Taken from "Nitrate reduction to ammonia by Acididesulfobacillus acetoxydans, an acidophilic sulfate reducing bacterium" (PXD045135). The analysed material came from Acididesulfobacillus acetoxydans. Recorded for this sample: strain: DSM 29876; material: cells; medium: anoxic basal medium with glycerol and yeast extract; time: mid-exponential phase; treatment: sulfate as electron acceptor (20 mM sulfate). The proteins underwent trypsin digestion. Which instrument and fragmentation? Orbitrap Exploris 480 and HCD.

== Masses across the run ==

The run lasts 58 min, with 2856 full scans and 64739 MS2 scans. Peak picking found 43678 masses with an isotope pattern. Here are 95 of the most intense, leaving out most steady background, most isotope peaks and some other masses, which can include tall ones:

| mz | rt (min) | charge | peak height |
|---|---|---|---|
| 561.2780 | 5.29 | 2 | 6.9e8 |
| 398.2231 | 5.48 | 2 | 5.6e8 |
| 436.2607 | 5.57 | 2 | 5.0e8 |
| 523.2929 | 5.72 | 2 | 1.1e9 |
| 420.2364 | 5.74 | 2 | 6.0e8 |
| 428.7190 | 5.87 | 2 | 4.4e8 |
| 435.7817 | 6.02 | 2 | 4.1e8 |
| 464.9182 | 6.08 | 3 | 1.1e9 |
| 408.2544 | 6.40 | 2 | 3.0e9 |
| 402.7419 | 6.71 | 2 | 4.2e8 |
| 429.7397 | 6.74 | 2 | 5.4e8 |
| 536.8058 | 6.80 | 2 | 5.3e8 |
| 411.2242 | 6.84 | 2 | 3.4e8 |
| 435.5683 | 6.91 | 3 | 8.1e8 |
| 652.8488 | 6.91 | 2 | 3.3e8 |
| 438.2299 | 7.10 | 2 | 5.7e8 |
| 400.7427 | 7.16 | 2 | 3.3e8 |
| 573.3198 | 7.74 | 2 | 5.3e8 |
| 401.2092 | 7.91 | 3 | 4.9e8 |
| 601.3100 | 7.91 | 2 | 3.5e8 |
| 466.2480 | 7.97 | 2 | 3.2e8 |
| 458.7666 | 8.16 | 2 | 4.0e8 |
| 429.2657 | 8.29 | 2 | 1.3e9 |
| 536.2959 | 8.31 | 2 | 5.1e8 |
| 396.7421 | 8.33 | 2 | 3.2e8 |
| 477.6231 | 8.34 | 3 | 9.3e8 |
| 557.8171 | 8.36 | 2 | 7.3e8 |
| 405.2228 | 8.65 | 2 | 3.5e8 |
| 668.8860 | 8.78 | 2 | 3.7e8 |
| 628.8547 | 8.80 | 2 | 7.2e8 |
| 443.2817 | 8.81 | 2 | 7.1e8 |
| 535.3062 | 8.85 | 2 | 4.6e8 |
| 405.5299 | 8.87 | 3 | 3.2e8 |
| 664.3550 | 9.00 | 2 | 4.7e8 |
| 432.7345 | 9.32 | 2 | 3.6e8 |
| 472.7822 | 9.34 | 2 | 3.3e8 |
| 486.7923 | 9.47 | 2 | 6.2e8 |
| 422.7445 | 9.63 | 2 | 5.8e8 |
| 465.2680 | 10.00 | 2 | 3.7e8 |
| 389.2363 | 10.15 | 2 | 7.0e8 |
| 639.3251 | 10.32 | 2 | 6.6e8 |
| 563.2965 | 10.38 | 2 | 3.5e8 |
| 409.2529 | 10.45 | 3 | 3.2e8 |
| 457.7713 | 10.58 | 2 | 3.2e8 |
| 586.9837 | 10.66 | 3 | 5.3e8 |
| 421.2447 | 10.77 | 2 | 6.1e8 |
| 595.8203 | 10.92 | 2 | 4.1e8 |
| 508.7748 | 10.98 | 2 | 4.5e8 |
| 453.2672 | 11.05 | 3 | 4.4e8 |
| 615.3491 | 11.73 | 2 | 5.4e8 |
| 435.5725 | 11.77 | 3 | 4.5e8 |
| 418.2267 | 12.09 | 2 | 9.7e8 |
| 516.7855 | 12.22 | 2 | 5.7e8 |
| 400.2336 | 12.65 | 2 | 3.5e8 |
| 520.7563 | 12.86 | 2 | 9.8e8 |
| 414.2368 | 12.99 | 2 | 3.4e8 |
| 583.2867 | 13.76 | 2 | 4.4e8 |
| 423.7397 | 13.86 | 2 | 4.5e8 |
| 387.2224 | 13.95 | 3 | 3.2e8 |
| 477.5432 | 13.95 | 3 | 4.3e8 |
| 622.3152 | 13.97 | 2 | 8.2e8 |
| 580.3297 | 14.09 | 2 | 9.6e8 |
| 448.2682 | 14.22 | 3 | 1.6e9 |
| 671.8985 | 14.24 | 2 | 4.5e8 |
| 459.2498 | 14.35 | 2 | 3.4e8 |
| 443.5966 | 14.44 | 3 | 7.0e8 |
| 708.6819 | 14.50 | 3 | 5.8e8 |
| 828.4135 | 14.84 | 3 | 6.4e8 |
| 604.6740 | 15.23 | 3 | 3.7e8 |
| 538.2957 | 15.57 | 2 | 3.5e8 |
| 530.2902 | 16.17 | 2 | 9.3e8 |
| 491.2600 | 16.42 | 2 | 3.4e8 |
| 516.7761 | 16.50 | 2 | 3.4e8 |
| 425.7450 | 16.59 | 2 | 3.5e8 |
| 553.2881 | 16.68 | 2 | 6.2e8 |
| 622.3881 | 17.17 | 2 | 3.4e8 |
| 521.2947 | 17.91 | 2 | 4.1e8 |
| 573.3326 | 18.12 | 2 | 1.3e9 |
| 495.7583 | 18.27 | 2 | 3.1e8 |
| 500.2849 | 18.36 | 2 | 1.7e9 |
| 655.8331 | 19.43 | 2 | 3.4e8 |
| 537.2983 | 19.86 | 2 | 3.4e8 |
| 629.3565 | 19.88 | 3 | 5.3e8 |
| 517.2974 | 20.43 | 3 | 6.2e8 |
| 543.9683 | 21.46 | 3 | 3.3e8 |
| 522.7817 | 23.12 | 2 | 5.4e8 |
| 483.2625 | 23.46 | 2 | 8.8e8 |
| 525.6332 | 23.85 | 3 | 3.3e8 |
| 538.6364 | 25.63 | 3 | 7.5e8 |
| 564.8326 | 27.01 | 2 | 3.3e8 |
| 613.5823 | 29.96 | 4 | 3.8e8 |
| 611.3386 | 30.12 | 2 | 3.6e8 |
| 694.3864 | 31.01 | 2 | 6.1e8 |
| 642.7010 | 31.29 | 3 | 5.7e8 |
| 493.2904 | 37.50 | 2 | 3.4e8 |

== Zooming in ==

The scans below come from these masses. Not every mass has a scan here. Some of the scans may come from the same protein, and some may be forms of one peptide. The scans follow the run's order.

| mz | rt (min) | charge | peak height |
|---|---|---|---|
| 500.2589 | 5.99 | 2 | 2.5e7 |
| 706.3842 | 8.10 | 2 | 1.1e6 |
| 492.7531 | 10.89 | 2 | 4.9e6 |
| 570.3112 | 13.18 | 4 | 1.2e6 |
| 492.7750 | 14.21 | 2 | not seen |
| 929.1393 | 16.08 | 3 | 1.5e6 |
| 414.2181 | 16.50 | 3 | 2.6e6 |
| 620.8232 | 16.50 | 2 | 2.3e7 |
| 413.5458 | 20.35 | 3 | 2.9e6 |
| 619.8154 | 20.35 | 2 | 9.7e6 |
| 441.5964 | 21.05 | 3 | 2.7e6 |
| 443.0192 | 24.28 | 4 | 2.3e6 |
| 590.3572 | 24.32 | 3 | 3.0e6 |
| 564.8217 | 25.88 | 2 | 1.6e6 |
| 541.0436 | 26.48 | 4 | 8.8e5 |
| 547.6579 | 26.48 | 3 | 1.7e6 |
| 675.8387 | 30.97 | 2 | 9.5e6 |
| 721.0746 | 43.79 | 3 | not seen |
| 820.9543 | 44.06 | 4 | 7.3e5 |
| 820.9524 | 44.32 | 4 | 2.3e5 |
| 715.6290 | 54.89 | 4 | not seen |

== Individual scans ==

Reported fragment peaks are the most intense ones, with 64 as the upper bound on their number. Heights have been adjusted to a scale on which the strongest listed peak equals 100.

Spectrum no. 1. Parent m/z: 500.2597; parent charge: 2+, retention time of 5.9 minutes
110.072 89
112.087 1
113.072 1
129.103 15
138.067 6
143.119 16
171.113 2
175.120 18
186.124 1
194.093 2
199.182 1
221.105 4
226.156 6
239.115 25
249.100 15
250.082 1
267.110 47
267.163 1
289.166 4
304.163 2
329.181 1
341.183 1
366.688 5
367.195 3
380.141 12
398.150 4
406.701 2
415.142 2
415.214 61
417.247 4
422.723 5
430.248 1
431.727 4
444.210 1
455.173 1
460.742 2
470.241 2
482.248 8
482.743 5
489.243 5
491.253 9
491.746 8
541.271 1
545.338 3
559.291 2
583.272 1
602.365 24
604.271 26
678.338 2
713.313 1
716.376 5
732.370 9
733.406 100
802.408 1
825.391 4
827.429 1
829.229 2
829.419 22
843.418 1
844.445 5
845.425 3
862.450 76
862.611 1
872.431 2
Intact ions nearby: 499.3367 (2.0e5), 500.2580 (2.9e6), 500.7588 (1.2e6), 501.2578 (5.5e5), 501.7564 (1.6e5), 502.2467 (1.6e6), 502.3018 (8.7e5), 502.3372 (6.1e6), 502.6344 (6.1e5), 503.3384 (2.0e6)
First choice: HEMGKLER - firm, 99%
Source protein: Small ribosomal subunit protein uS2 (rpsB, A0A8S0Y3Y4)
Annotated peaks: y6+ 733.406; H immonium 110.072; y7+ 862.450; b2+ 267.110; a2+ 239.115; y5+ 602.365; y1+ 175.120; b2-H2O+ 249.100; b3-H2O+ 380.141; precursor-H2O++ 491.253; precursor-NH3++ 491.746; y7-H2O++ 422.723; y7-H2O+ 844.445; y6-NH3+ 716.376; y3+ 417.247; b3+ 398.150; y7++ 431.727; b7+ 825.391; y7-NH3+ 845.425; y4+ 545.338; y2+ 304.163; b6-H2O+ 678.338; b5+ 583.272; R-NH3 immonium 112.087; MGKL internal 430.248; b4+ 455.173; GK internal 186.124
Probable second peptide in the scan: GIPKDAENR/2 at m/z 500.27, with b2+ 171.113; y2+ 289.166; y4+ 489.243; y5+ 604.271; y6+ 732.370; y7+ 829.419

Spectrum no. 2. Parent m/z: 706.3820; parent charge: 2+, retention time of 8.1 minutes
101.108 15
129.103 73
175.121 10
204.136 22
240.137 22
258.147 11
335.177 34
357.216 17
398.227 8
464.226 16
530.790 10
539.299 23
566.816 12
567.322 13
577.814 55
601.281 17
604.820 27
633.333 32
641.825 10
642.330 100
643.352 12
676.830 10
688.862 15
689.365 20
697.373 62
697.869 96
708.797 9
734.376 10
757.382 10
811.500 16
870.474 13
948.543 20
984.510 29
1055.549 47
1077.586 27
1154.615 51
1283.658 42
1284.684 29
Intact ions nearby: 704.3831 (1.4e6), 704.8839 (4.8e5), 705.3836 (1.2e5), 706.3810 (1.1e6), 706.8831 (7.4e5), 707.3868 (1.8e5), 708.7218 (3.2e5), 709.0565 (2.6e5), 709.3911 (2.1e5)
First choice: KEVANLRHEMGK - firm, 99%
Source protein: Small ribosomal subunit protein uS2 (rpsB, A0A8S0Y3Y4)
Annotated peaks: y11++ 642.330; precursor-NH3++ 697.869; y1-H2O+ 129.103; precursor-H2O++ 697.373; y10++ 577.814; y10+ 1154.615; y9+ 1055.549; y11+ 1283.658; y3+ 335.177; b11++ 633.333; y8+ 984.510; b10++ 604.820; b9+ 1077.586; b9++ 539.299; b2-H2O+ 240.137; y2+ 204.136; b8+ 948.543; b3+ 357.216; y5+ 601.281; y4+ 464.226; a1+ 101.108; y7+ 870.474; b2+ 258.147; y6+ 757.382; b9-NH3++ 530.790

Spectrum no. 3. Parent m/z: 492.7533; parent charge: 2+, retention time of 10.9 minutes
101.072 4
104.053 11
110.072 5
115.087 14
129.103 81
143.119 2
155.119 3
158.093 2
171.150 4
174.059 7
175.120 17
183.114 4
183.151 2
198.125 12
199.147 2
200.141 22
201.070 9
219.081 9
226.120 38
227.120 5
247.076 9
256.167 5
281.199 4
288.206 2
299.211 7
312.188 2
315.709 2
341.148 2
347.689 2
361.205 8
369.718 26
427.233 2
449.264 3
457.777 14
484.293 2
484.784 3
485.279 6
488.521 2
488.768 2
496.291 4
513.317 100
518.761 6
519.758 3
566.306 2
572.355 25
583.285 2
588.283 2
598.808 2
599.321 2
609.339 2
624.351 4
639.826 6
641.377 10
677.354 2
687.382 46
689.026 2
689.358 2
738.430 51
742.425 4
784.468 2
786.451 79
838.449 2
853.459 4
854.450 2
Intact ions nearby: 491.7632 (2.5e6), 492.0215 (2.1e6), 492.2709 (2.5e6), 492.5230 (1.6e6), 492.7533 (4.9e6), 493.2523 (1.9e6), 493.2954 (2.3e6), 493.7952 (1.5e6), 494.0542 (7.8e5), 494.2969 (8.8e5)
First choice: MDPQPQIR - firm, 99%
Source protein: YbbR protein (DEACI_1003, A0A8S0X3T2)
Annotated peaks: y4+ 513.317; y6+ 738.430; y6++ 369.718; y1+ 175.120; M immonium 104.053; y5+ 641.377; b2+ 247.076; a2+ 219.081; y6-NH3++ 361.205; y7+ 853.459; y4-NH3+ 496.291; y5-NH3+ 624.351; Q immonium 101.072; y2+ 288.206; DPQ internal 341.148; y1-NH3+ 158.093; y7++ 427.233

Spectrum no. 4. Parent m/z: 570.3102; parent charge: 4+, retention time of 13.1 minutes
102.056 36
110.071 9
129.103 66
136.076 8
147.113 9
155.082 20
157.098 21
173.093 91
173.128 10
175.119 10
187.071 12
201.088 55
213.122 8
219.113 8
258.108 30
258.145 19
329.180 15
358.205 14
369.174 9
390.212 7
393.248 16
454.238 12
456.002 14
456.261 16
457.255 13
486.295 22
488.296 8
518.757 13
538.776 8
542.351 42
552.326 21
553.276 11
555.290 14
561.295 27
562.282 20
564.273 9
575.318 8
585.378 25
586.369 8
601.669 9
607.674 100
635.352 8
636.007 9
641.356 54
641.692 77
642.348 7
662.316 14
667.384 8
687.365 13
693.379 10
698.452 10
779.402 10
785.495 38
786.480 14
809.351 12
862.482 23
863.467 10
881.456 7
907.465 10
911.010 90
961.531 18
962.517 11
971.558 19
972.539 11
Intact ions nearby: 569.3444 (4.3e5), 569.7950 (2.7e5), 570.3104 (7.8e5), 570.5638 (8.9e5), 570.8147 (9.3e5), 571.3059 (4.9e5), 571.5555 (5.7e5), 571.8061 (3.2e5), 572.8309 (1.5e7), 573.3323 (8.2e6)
First choice: AEGVTPGVRPAGSGAGESLVKGGPK - firm, 99%
Source protein: Flavin reductase like domain protein (DEACI_0787, A0A8S0WQR3)
Annotated peaks: y20+++ 607.674; a2+ 173.093; y20++ 911.010; y21+++ 13C 641.692; y1-H2O+ 129.103; b2+ 201.088; y21+++ 641.356; y8+ 785.495; E immonium 102.056; b3+ 258.108; y6+ 585.378; y19++ 862.482; y5+ 486.295; GV internal 157.098; PG internal 155.082; GVT internal 258.145; y10+ 971.558; y21++ 961.531; y8++ 393.248; y4+ 358.205; EG internal 187.071; y7+ 698.452; y23+++ 693.379; y1+ 147.113; y19+++ 575.318

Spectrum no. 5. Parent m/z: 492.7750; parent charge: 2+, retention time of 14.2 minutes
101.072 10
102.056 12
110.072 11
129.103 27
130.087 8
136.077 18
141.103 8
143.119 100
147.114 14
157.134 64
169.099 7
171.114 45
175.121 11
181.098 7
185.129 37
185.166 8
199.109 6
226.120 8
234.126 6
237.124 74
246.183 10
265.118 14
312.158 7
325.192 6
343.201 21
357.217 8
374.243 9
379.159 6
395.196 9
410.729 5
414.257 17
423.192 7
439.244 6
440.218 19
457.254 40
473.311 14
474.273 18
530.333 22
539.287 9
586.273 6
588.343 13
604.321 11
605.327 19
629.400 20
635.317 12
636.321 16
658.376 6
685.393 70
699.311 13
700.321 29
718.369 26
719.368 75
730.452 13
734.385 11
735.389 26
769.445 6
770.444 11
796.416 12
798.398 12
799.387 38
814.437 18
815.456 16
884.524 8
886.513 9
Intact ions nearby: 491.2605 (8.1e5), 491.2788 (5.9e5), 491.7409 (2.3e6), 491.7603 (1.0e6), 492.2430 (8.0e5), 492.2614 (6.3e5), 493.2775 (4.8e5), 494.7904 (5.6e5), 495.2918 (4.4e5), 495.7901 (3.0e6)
First choice: GIEPDVQVK - firm, 99%
Source protein: C-terminal-processing peptidase S41A (DEACI_0327, A0A8S0X320)
Annotated peaks: a2+ 143.119; y6+ 685.393; b2+ 171.114; y1-H2O+ 129.103; y6++ 343.201; PDVQ internal 440.218; y7+ 814.437; y1+ 147.114; y4+ 473.311; y5+ 588.343; E immonium 102.056; y2+ 246.183; Q immonium 101.072; y3+ 374.243; PDVQV internal 539.287; y3-NH3+ 357.217; y1-NH3+ 130.087; PDV internal 312.158
Probable second peptide in the scan: VGPTVAAAVAK/2 at m/z 492.30, with y6+ 530.333; y7+ 629.400; y8+ 730.452; y10+ 884.524

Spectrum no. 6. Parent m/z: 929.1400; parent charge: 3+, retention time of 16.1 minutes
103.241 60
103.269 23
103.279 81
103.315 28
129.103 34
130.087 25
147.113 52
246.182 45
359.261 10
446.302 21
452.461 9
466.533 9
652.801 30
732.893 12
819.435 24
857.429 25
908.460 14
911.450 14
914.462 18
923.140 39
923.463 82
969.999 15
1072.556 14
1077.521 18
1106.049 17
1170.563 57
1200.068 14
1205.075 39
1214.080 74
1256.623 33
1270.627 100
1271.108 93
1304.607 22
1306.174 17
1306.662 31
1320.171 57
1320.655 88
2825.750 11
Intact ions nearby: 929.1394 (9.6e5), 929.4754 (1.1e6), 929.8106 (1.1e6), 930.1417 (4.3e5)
First choice: NSEAGTMRAEGVTPGVRPAGSGAGESLVK - good, 90%
Source protein: Flavin reductase like domain protein (DEACI_0787, A0A8S0WQR3)
Annotated peaks: b27++ 1270.627; precursor-NH3+++ 923.463; b26++ 1214.080; b28++ 1320.171; b25++ 1170.563; y1+ 147.113; y2+ 246.182; b26-H2O++ 1205.075; precursor-H2O+++ 923.140; y1-H2O+ 129.103; b13++ 652.801; y1-NH3+ 130.087; b17++ 857.429; b13+ 1304.607; y4+ 446.302; b23++ 1077.521; b24++ 1106.049; y21++ 969.999; y12+ 1072.556; y16-NH3++ 732.893; y3+ 359.261

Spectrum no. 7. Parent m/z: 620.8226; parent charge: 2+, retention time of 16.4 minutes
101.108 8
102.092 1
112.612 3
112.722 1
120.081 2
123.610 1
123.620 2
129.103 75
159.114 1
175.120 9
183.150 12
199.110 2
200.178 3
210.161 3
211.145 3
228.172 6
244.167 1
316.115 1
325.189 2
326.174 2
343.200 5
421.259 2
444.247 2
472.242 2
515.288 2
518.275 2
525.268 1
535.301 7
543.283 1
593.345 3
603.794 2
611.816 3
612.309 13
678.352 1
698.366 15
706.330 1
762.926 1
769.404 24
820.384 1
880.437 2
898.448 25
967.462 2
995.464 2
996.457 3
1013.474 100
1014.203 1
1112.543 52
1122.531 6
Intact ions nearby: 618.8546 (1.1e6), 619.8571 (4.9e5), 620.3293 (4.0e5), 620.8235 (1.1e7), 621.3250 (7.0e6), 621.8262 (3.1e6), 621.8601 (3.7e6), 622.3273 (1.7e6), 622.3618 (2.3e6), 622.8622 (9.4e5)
First choice: KVDEAYNFVR - firm, 99%
Source protein: Small ribosomal subunit protein uS2 (rpsB, A0A8S0Y3Y4)
Annotated peaks: y8+ 1013.474; y9+ 1112.543; y7+ 898.448; y6+ 769.404; y5+ 698.366; precursor-NH3++ 612.309; y1+ 175.120; a1+ 101.108; y4+ 535.301; b2+ 228.172; b3+ 343.200; b2-H2O+ 210.161; a2+ 200.178; b2-NH3+ 211.145; precursor-H2O++ 611.816; y8-NH3+ 996.457; y8-H2O+ 995.464; F immonium 120.081; y3+ 421.259; y7-H2O+ 880.437; y4-NH3+ 518.275; b3-NH3+ 326.174; b4+ 472.242; a5+ 515.288; a4+ 444.247; b8+ 967.462; b3-H2O+ 325.189; DEA internal 316.115; b5+ 543.283; b7+ 820.384; b5-H2O+ 525.268

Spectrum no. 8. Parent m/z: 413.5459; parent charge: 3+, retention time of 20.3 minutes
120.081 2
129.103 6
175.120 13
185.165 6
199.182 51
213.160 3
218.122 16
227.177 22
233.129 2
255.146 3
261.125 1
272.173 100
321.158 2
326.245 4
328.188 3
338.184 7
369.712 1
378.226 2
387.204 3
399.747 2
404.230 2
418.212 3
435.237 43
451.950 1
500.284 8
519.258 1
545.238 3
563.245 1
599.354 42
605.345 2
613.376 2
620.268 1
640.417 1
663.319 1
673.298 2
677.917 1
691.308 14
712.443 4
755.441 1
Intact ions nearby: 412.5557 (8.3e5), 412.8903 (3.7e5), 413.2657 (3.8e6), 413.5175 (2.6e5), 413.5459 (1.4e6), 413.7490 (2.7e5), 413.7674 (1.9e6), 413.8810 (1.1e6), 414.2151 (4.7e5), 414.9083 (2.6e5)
First choice: DGDKFAGIPYR - firm, 99%
Source protein: Flavin reductase like domain protein (DEACI_0787, A0A8S0WQR3)
Annotated peaks: y3+ 435.237; y3++ 218.122; b7+ 691.308; y1+ 175.120; y2+ 338.184; y3-NH3+ 418.212; b5-H2O+ 545.238; b7-H2O+ 673.298; y5+ 605.345; F immonium 120.081; KFAG internal 404.230; y2-NH3+ 321.158; b5+ 563.245
Probable second peptide in the scan: LIVIDPR/2 at m/z 413.27, with b2+ 227.177; y2+ 272.173; b3+ 326.245; y3+ 387.204; y4+ 500.284; y5+ 599.354; y6+ 712.443

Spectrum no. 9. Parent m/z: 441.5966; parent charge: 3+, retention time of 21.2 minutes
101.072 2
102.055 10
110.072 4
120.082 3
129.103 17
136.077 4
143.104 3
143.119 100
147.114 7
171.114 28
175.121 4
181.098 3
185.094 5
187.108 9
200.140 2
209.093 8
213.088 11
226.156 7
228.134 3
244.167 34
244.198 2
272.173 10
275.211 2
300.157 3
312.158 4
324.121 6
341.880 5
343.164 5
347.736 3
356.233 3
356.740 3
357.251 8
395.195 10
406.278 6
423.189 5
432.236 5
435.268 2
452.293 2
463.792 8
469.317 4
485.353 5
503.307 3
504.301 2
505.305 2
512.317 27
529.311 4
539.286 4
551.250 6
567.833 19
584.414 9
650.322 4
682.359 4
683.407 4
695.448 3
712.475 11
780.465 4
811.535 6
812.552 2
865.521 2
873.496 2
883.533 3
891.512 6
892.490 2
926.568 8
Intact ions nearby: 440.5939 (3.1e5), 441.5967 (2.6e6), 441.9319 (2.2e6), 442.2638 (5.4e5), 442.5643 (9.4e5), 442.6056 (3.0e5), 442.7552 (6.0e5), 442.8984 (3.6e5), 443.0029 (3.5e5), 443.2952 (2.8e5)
Against scan 5, the neutral mass is about 338.23 Da heavier. The peaks in common include scan 5's b2+ and y1+. Moved by the same mass, divided by the ion's charge: scan 5's y2+ to 584.414 (y5+ here), y3+ to 712.475 (y6+ here), y4+ to 811.535 (y7+ here), y5+ to 926.568 (y8+ here), y6++ to 512.317 (y9++ here).
First choice: GIEPDVQVKLPK - firm, 99%
Source protein: C-terminal-processing peptidase S41A (DEACI_0327, A0A8S0X320)
Annotated peaks: a2+ 143.119; y2+ 244.167; b2+ 171.114; y9++ 512.317; y10-H2O++ 567.833; y1-H2O+ 129.103; y6+ 712.475; PD internal 213.088; E immonium 102.055; y5+ 584.414; y3+ 357.251; y8+ 926.568; y8++ 463.792; y1+ 147.114; y2-H2O+ 226.156; y7++ 406.278; y7+ 811.535; y4+ 485.353; DVQ internal 343.164; y9+++ 341.880; PD-CO internal 185.094; QVKL internal 469.317; PDVQV internal 539.286; PDV internal 312.158; y6-NH3+ 695.448; y9-H2O++ 503.307; y6++ 356.740; QVK internal 356.233; VQ internal 228.134; b3+ 300.157; Q immonium 101.072; VQ-CO internal 200.140

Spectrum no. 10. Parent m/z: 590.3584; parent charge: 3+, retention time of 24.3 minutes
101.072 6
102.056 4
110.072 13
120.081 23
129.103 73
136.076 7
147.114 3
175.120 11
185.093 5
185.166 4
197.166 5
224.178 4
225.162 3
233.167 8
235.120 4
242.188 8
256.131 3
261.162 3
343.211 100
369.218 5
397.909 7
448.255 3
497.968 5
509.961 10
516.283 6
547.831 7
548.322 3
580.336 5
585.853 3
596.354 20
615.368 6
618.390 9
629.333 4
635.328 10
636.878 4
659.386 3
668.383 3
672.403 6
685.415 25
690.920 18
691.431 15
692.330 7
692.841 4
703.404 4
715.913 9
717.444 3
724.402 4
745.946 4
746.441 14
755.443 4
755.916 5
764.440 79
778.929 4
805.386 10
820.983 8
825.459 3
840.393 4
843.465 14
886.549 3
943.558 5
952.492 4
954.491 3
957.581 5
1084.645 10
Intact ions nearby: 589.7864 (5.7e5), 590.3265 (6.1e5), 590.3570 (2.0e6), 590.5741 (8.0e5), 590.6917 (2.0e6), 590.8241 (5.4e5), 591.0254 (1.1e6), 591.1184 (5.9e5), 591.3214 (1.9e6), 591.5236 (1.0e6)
First choice: KLPSALFVIDPRKER - firm, 99%
Source protein: Small ribosomal subunit protein uS2 (rpsB, A0A8S0Y3Y4)
Annotated peaks: y5++ 343.211; y13++ 764.440; y5+ 685.415; F immonium 120.081; y1+ 175.120; y13+++ 509.961; b10+ 1084.645; y12++ 715.913; b2+ 242.188; y14++ 820.983; LF-CO internal 233.167; y11++ 672.403; PSALF internal 516.283; PS internal 185.093; y9++ 580.336; LPSA internal 369.218; b2-H2O+ 224.178; E immonium 102.056; y10++ 636.878; PSA internal 256.131; y5-NH3+ 668.383; b2-NH3+ 225.162; LF internal 261.162

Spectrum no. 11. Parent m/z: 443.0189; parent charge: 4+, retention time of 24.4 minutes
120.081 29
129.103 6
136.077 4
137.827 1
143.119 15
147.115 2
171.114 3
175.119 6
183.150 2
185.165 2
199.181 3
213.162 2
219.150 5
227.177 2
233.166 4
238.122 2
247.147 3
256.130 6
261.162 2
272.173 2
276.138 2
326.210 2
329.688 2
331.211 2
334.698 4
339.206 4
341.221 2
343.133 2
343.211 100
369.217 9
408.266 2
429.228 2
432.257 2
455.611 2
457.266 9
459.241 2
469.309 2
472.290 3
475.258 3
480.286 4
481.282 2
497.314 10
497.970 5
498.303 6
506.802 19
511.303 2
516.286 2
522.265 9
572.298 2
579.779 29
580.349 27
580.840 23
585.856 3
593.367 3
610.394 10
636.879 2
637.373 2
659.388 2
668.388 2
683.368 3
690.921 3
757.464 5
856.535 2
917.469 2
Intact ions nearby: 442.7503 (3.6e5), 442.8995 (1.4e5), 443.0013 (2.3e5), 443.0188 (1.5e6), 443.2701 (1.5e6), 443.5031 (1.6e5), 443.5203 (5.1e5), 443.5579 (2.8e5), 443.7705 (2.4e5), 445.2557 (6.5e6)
Same neutral mass as scan 10, in a different charge state and at about the same time. Shared peaks include scan 10's y1+, y5++ and y10++.
First choice: KLPSALFVIDPRKER - firm, 99%
Source protein: Small ribosomal subunit protein uS2 (rpsB, A0A8S0Y3Y4)
Annotated peaks: y5++ 343.211; F immonium 120.081; y8++ 506.802; b5+ 497.314; b6+ 610.394; LPSA internal 369.217; y7++ 457.266; y1+ 175.119; PSA internal 256.130; b7+ 757.464; FV-CO internal 219.150; y5-NH3++ 334.698; LF-CO internal 233.166; b5-NH3+ 480.286; FV internal 247.147; b6-NH3+ 593.367; FVID internal 475.258; PRKE internal 511.303; LF internal 261.162; VI-CO internal 185.165; b8+ 856.535; y5-NH3+ 668.388; y10++ 636.879; PSALF internal 516.286; y3+ 432.257; PSA-H2O internal 238.122; b4-H2O+ 408.266; VI internal 213.162

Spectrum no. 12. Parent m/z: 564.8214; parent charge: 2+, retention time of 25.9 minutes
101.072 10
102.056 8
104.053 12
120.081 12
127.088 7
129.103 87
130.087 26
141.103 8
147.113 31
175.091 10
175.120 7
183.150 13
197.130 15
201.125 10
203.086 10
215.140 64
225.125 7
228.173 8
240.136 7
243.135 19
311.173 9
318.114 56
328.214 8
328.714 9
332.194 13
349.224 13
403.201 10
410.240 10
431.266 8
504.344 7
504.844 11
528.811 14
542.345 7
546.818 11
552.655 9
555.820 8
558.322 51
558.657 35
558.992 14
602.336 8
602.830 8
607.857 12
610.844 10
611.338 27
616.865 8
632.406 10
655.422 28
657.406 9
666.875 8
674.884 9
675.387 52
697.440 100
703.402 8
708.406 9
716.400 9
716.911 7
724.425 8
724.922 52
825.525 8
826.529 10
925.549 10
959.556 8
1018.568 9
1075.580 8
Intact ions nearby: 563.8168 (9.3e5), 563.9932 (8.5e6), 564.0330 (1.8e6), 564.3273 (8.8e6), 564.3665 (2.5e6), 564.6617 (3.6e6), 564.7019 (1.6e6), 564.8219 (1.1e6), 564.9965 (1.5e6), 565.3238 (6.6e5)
First choice: GPGTILSELNK - tentative, 60%
Source protein: YbbR protein (DEACI_1003, A0A8S0X3T2), if the peptide is right
Annotated peaks: y1-H2O+ 129.103; y1+ 147.113; y1-NH3+ 130.087; y6+ 703.402; E immonium 102.056; precursor-H2O++ 555.820; a2+ 127.088

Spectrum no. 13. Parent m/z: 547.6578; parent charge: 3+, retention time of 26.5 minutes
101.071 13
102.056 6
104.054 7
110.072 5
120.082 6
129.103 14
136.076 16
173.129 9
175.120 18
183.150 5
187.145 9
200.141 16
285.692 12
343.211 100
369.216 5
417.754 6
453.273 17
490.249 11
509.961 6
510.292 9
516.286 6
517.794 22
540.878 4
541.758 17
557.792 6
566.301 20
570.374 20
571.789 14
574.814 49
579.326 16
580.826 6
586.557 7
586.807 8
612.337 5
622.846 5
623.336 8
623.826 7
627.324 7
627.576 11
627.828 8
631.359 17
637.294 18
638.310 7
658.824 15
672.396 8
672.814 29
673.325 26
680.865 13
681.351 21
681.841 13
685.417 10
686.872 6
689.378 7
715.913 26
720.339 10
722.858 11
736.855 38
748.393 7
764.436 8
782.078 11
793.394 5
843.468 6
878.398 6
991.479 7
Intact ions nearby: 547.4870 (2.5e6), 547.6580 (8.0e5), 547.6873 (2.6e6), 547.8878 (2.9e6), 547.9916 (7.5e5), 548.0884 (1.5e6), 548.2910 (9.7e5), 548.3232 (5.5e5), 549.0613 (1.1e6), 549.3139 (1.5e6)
Compared with scan 11, the neutral mass is about 128.09 Da lighter. The peaks in common include scan 11's y1+ and y5++. Shifted by that mass: that scan's b5+ to 369.216 (b4+ here).
First choice: LPSALFVIDPRKER - good, 90%
Source protein: Small ribosomal subunit protein uS2 (rpsB, A0A8S0Y3Y4)
Annotated peaks: y5++ 343.211; y12++ 715.913; y1+ 175.120; y5+ 685.417; y13+++ 13C 510.292; y13++ 764.436; y11++ 672.396; y13+++ 509.961; F immonium 120.082; E immonium 102.056; PSALF internal 516.286; a2+ 183.150; b4+ 369.216

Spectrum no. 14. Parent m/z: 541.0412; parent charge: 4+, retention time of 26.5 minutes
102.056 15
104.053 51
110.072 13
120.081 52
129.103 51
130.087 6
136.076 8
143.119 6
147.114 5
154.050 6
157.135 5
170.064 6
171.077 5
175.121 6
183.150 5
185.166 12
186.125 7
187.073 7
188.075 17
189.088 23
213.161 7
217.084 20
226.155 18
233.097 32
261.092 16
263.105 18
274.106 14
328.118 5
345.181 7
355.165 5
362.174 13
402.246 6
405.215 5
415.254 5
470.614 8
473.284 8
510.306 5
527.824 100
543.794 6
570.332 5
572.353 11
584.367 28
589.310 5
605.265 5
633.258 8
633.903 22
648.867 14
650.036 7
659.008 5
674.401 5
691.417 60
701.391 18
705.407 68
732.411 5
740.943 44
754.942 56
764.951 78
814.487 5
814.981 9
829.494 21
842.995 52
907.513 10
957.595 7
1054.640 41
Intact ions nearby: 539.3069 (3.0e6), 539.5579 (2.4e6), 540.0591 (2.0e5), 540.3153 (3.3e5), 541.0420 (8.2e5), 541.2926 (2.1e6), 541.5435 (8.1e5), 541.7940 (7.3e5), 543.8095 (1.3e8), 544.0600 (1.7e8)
First choice: MESEGVFDVLPKKEVANLR - firm, 99%
Source protein: Small ribosomal subunit protein uS2 (rpsB, A0A8S0Y3Y4)
Annotated peaks: y9++ 527.824; y13++ 764.951; y12++ 691.417; F immonium 120.081; y15++ 842.995; M immonium 104.053; y9+ 1054.640; a2+ 233.097; y10++ 584.367; ES-CO internal 189.088; y11++ 633.903; y7+ 829.494; ES internal 217.084; PK internal 226.155; y6+ 701.391; FD internal 263.105; b2+ 261.092; E immonium 102.056; SEG internal 274.106; VFD internal 362.174; VL-CO internal 185.166; y5+ 572.353; y16++ 907.513; b6+ 633.258; y4+ 473.284; y8+ 957.595; EG internal 187.073; VL internal 213.161; y1+ 175.121; y3+ 402.246; a6+ 605.265; y13+++ 510.306; y14++ 814.487; y7++ 415.254

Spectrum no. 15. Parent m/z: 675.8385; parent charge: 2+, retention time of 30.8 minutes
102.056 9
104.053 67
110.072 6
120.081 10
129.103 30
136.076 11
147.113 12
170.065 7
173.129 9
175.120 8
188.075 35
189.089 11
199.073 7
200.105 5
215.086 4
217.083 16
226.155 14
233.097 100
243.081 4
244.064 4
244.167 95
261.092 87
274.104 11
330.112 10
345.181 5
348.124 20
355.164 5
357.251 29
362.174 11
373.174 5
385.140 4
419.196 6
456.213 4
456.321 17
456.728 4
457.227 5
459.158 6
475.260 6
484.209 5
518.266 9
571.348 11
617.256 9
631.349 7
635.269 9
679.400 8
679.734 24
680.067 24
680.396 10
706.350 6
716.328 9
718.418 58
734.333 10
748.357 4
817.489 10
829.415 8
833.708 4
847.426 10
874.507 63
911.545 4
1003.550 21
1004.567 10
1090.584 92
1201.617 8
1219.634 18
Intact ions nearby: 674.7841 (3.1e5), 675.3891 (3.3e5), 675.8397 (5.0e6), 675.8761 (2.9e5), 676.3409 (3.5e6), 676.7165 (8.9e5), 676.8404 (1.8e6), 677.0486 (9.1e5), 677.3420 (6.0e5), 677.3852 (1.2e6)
First choice: MESEGVFDVLPK - firm, 99%
Source protein: Small ribosomal subunit protein uS2 (rpsB, A0A8S0Y3Y4)
Annotated peaks: a2+ 233.097; y2+ 244.167; y10+ 1090.584; b2+ 261.092; M immonium 104.053; y8+ 874.507; y6+ 718.418; y1-H2O+ 129.103; y3+ 357.251; y9+ 1003.550; b3+ 348.124; y11+ 1219.634; y4+ 456.321; ES internal 217.083; y2-H2O+ 226.155; y1+ 147.113; ES-CO internal 189.089; SEG internal 274.104; y5+ 571.348; VFD internal 362.174; y7+ 817.489; b3-H2O+ 330.112; F immonium 120.081; E immonium 102.056; y11-H2O+ 1201.617; ES-H2O internal 199.073; GVFD internal 419.196; b4-H2O+ 459.158; FDVL internal 475.260; SEGV internal 373.174; b2-H2O+ 243.081

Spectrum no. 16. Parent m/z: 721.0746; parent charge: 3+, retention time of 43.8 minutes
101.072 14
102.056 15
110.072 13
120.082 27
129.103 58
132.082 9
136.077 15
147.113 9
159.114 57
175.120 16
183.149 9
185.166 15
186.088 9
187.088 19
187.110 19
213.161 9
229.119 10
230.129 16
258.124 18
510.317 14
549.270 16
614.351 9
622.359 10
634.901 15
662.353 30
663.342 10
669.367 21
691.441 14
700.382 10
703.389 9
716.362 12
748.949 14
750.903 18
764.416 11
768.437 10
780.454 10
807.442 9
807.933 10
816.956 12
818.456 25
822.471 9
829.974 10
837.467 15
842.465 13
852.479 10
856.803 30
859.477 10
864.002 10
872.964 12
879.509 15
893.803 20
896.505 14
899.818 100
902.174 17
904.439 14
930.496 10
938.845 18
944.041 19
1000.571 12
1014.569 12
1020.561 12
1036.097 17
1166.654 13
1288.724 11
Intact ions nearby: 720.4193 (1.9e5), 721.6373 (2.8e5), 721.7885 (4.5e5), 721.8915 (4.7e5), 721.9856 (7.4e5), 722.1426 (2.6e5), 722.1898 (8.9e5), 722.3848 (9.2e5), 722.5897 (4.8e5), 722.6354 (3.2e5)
First choice: not identified

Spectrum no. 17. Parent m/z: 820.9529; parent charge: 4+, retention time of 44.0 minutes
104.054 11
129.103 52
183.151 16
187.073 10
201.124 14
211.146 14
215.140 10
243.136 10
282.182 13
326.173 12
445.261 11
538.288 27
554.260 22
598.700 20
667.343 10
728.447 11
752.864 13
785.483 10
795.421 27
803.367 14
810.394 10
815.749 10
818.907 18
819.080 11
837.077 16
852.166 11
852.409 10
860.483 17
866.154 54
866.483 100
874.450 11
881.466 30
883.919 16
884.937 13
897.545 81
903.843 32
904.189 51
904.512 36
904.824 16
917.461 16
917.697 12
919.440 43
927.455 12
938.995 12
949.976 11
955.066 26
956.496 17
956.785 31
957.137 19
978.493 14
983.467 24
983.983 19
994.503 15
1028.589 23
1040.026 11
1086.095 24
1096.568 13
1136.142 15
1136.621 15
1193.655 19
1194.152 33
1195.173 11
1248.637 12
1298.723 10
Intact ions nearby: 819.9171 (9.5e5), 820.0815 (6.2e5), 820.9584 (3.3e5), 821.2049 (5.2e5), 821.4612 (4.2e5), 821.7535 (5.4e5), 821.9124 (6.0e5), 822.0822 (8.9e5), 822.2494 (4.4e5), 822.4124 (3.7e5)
First choice: GENATVLPLDTNFDPQLATALRTLQAKINR - good, 90%
Source protein: C-terminal-processing peptidase S41A (DEACI_0327, A0A8S0X320)
Annotated peaks: y23+++ 13C 866.483; y16++ 897.545; y23+++ 866.154; y21++ 13C 1194.152; y24+++ 903.843; y17++ 955.066; y18++ 1028.589; b6-H2O+ 554.260; y16+++ 598.700; y21++ 1193.655; y20++ 1136.142; PLD internal 326.173; y13++ 728.447; b7-H2O+ 667.343; y23++ 1298.723; b2+ 187.073

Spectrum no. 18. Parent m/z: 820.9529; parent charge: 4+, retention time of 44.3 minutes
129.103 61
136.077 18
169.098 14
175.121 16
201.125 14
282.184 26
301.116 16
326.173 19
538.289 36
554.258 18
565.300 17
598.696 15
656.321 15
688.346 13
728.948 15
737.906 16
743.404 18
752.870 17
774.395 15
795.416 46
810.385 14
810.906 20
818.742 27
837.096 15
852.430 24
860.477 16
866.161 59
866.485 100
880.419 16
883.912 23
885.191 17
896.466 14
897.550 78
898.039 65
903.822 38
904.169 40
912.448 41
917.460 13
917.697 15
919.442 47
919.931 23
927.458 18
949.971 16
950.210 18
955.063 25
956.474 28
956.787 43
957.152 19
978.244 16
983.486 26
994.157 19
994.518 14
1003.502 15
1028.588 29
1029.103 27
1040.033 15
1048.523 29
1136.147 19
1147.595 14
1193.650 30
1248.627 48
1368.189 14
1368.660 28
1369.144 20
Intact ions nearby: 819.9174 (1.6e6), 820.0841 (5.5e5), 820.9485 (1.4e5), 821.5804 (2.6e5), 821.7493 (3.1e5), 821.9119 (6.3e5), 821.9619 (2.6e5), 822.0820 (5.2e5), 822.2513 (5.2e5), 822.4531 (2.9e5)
Same precursor as scan 17 and at about the same time. Recurring here: scan 17's y16++, y16+++, y17++, y18++, y20++, y21++ and y23+++.
First choice: GENATVLPLDTNFDPQLATALRTLQAKINR - good, 90%
Source protein: C-terminal-processing peptidase S41A (DEACI_0327, A0A8S0X320)
Annotated peaks: y16++ 897.550; y23+++ 866.161; y21++ 1193.650; y18++ 1028.588; y17++ 955.063; y20++ 1136.147; b6-H2O+ 554.258; y1+ 175.121; b3+ 301.116; y16+++ 598.696

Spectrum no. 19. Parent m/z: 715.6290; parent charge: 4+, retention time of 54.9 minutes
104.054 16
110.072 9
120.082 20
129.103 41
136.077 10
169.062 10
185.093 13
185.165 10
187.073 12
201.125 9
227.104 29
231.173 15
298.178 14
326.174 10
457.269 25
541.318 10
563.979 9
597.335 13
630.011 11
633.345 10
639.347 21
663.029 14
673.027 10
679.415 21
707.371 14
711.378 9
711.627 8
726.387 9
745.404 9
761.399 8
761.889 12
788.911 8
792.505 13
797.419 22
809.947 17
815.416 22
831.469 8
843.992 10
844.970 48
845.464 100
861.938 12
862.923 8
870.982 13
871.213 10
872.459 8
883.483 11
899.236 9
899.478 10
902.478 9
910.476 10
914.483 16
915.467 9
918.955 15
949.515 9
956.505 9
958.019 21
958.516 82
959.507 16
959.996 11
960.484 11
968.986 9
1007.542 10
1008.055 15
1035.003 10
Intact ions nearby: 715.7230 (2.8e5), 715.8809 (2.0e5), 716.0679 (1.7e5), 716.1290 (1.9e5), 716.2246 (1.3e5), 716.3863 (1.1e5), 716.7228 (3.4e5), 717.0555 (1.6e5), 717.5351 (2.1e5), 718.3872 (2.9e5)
First choice: KVDEAYNFVRDLAAEGGTMLFVGTKK - tentative, 60%
Source protein: Small ribosomal subunit protein uS2 (rpsB, A0A8S0Y3Y4), if the peptide is right
Annotated peaks: y1-H2O+ 129.103; y6+ 679.415; F immonium 120.082; M immonium 104.054; y7+ 792.505; b3-NH3+ 326.174; y9-NH3+ 1007.542; Y immonium 136.077; precursor-NH3++++ 711.378; b18++ 968.986; b13++ 761.399; precursor-NH3++++ 13C 711.627

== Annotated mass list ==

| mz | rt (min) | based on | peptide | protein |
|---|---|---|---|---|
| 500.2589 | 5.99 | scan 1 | HEMGKLER | rpsB |
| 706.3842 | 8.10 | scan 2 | KEVANLRHEMGK | rpsB |
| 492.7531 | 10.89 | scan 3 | MDPQPQIR | YbbR protein (A0A8S0X3T2) |
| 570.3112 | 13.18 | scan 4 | AEGVTPGVRPAGSGAGESLVKGGPK | Flavin reductase like domain protein (A0A8S0WQR3) |
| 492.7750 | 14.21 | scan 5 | GIEPDVQVK | C-terminal-processing peptidase S41A (A0A8S0X320) |
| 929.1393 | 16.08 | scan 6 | NSEAGTMRAEGVTPGVRPAGSGAGESLVK | Flavin reductase like domain protein (A0A8S0WQR3) |
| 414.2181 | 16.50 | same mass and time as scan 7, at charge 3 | KVDEAYNFVR | rpsB |
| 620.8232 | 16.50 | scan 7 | KVDEAYNFVR | rpsB |
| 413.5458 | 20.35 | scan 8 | DGDKFAGIPYR | Flavin reductase like domain protein (A0A8S0WQR3) |
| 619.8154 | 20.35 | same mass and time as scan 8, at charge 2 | DGDKFAGIPYR | Flavin reductase like domain protein (A0A8S0WQR3) |
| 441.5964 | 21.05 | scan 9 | GIEPDVQVKLPK | C-terminal-processing peptidase S41A (A0A8S0X320) |
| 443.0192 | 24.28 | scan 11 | KLPSALFVIDPRKER | rpsB |
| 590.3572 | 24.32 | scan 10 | KLPSALFVIDPRKER | rpsB |
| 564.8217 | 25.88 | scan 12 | GPGTILSELNK (uncertain) | YbbR protein (A0A8S0X3T2), if the peptide is right |
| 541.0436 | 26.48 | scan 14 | MESEGVFDVLPKKEVANLR | rpsB |
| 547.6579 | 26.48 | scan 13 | LPSALFVIDPRKER | rpsB |
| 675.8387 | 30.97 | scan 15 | MESEGVFDVLPK | rpsB |
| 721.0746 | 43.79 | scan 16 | unknown | - |
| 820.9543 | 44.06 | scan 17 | GENATVLPLDTNFDPQLATALRTLQAKINR | C-terminal-processing peptidase S41A (A0A8S0X320) |
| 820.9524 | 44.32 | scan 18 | GENATVLPLDTNFDPQLATALRTLQAKINR | C-terminal-processing peptidase S41A (A0A8S0X320) |
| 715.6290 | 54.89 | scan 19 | KVDEAYNFVRDLAAEGGTMLFVGTKK (uncertain) | rpsB, if the peptide is right |

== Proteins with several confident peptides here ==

- Scans 1, 2, 7, 10, 11, 13, 14 and 15: 7 peptides of Small ribosomal subunit protein uS2 (rpsB, A0A8S0Y3Y4). These scans cover residues 49-58, 120-146 and 156-170 of its 244 residues. Scan 19 may belong here too.
- Scans 4, 6 and 8: 3 peptides of Flavin reductase like domain protein (DEACI_0787, A0A8S0WQR3). These scans cover residues 55-87 and 169-179 of its 236 residues.
- Scans 5, 9, 17 and 18: 3 peptides of C-terminal-processing peptidase S41A (DEACI_0327, A0A8S0X320). These scans cover residues 353-394 of its 394 residues.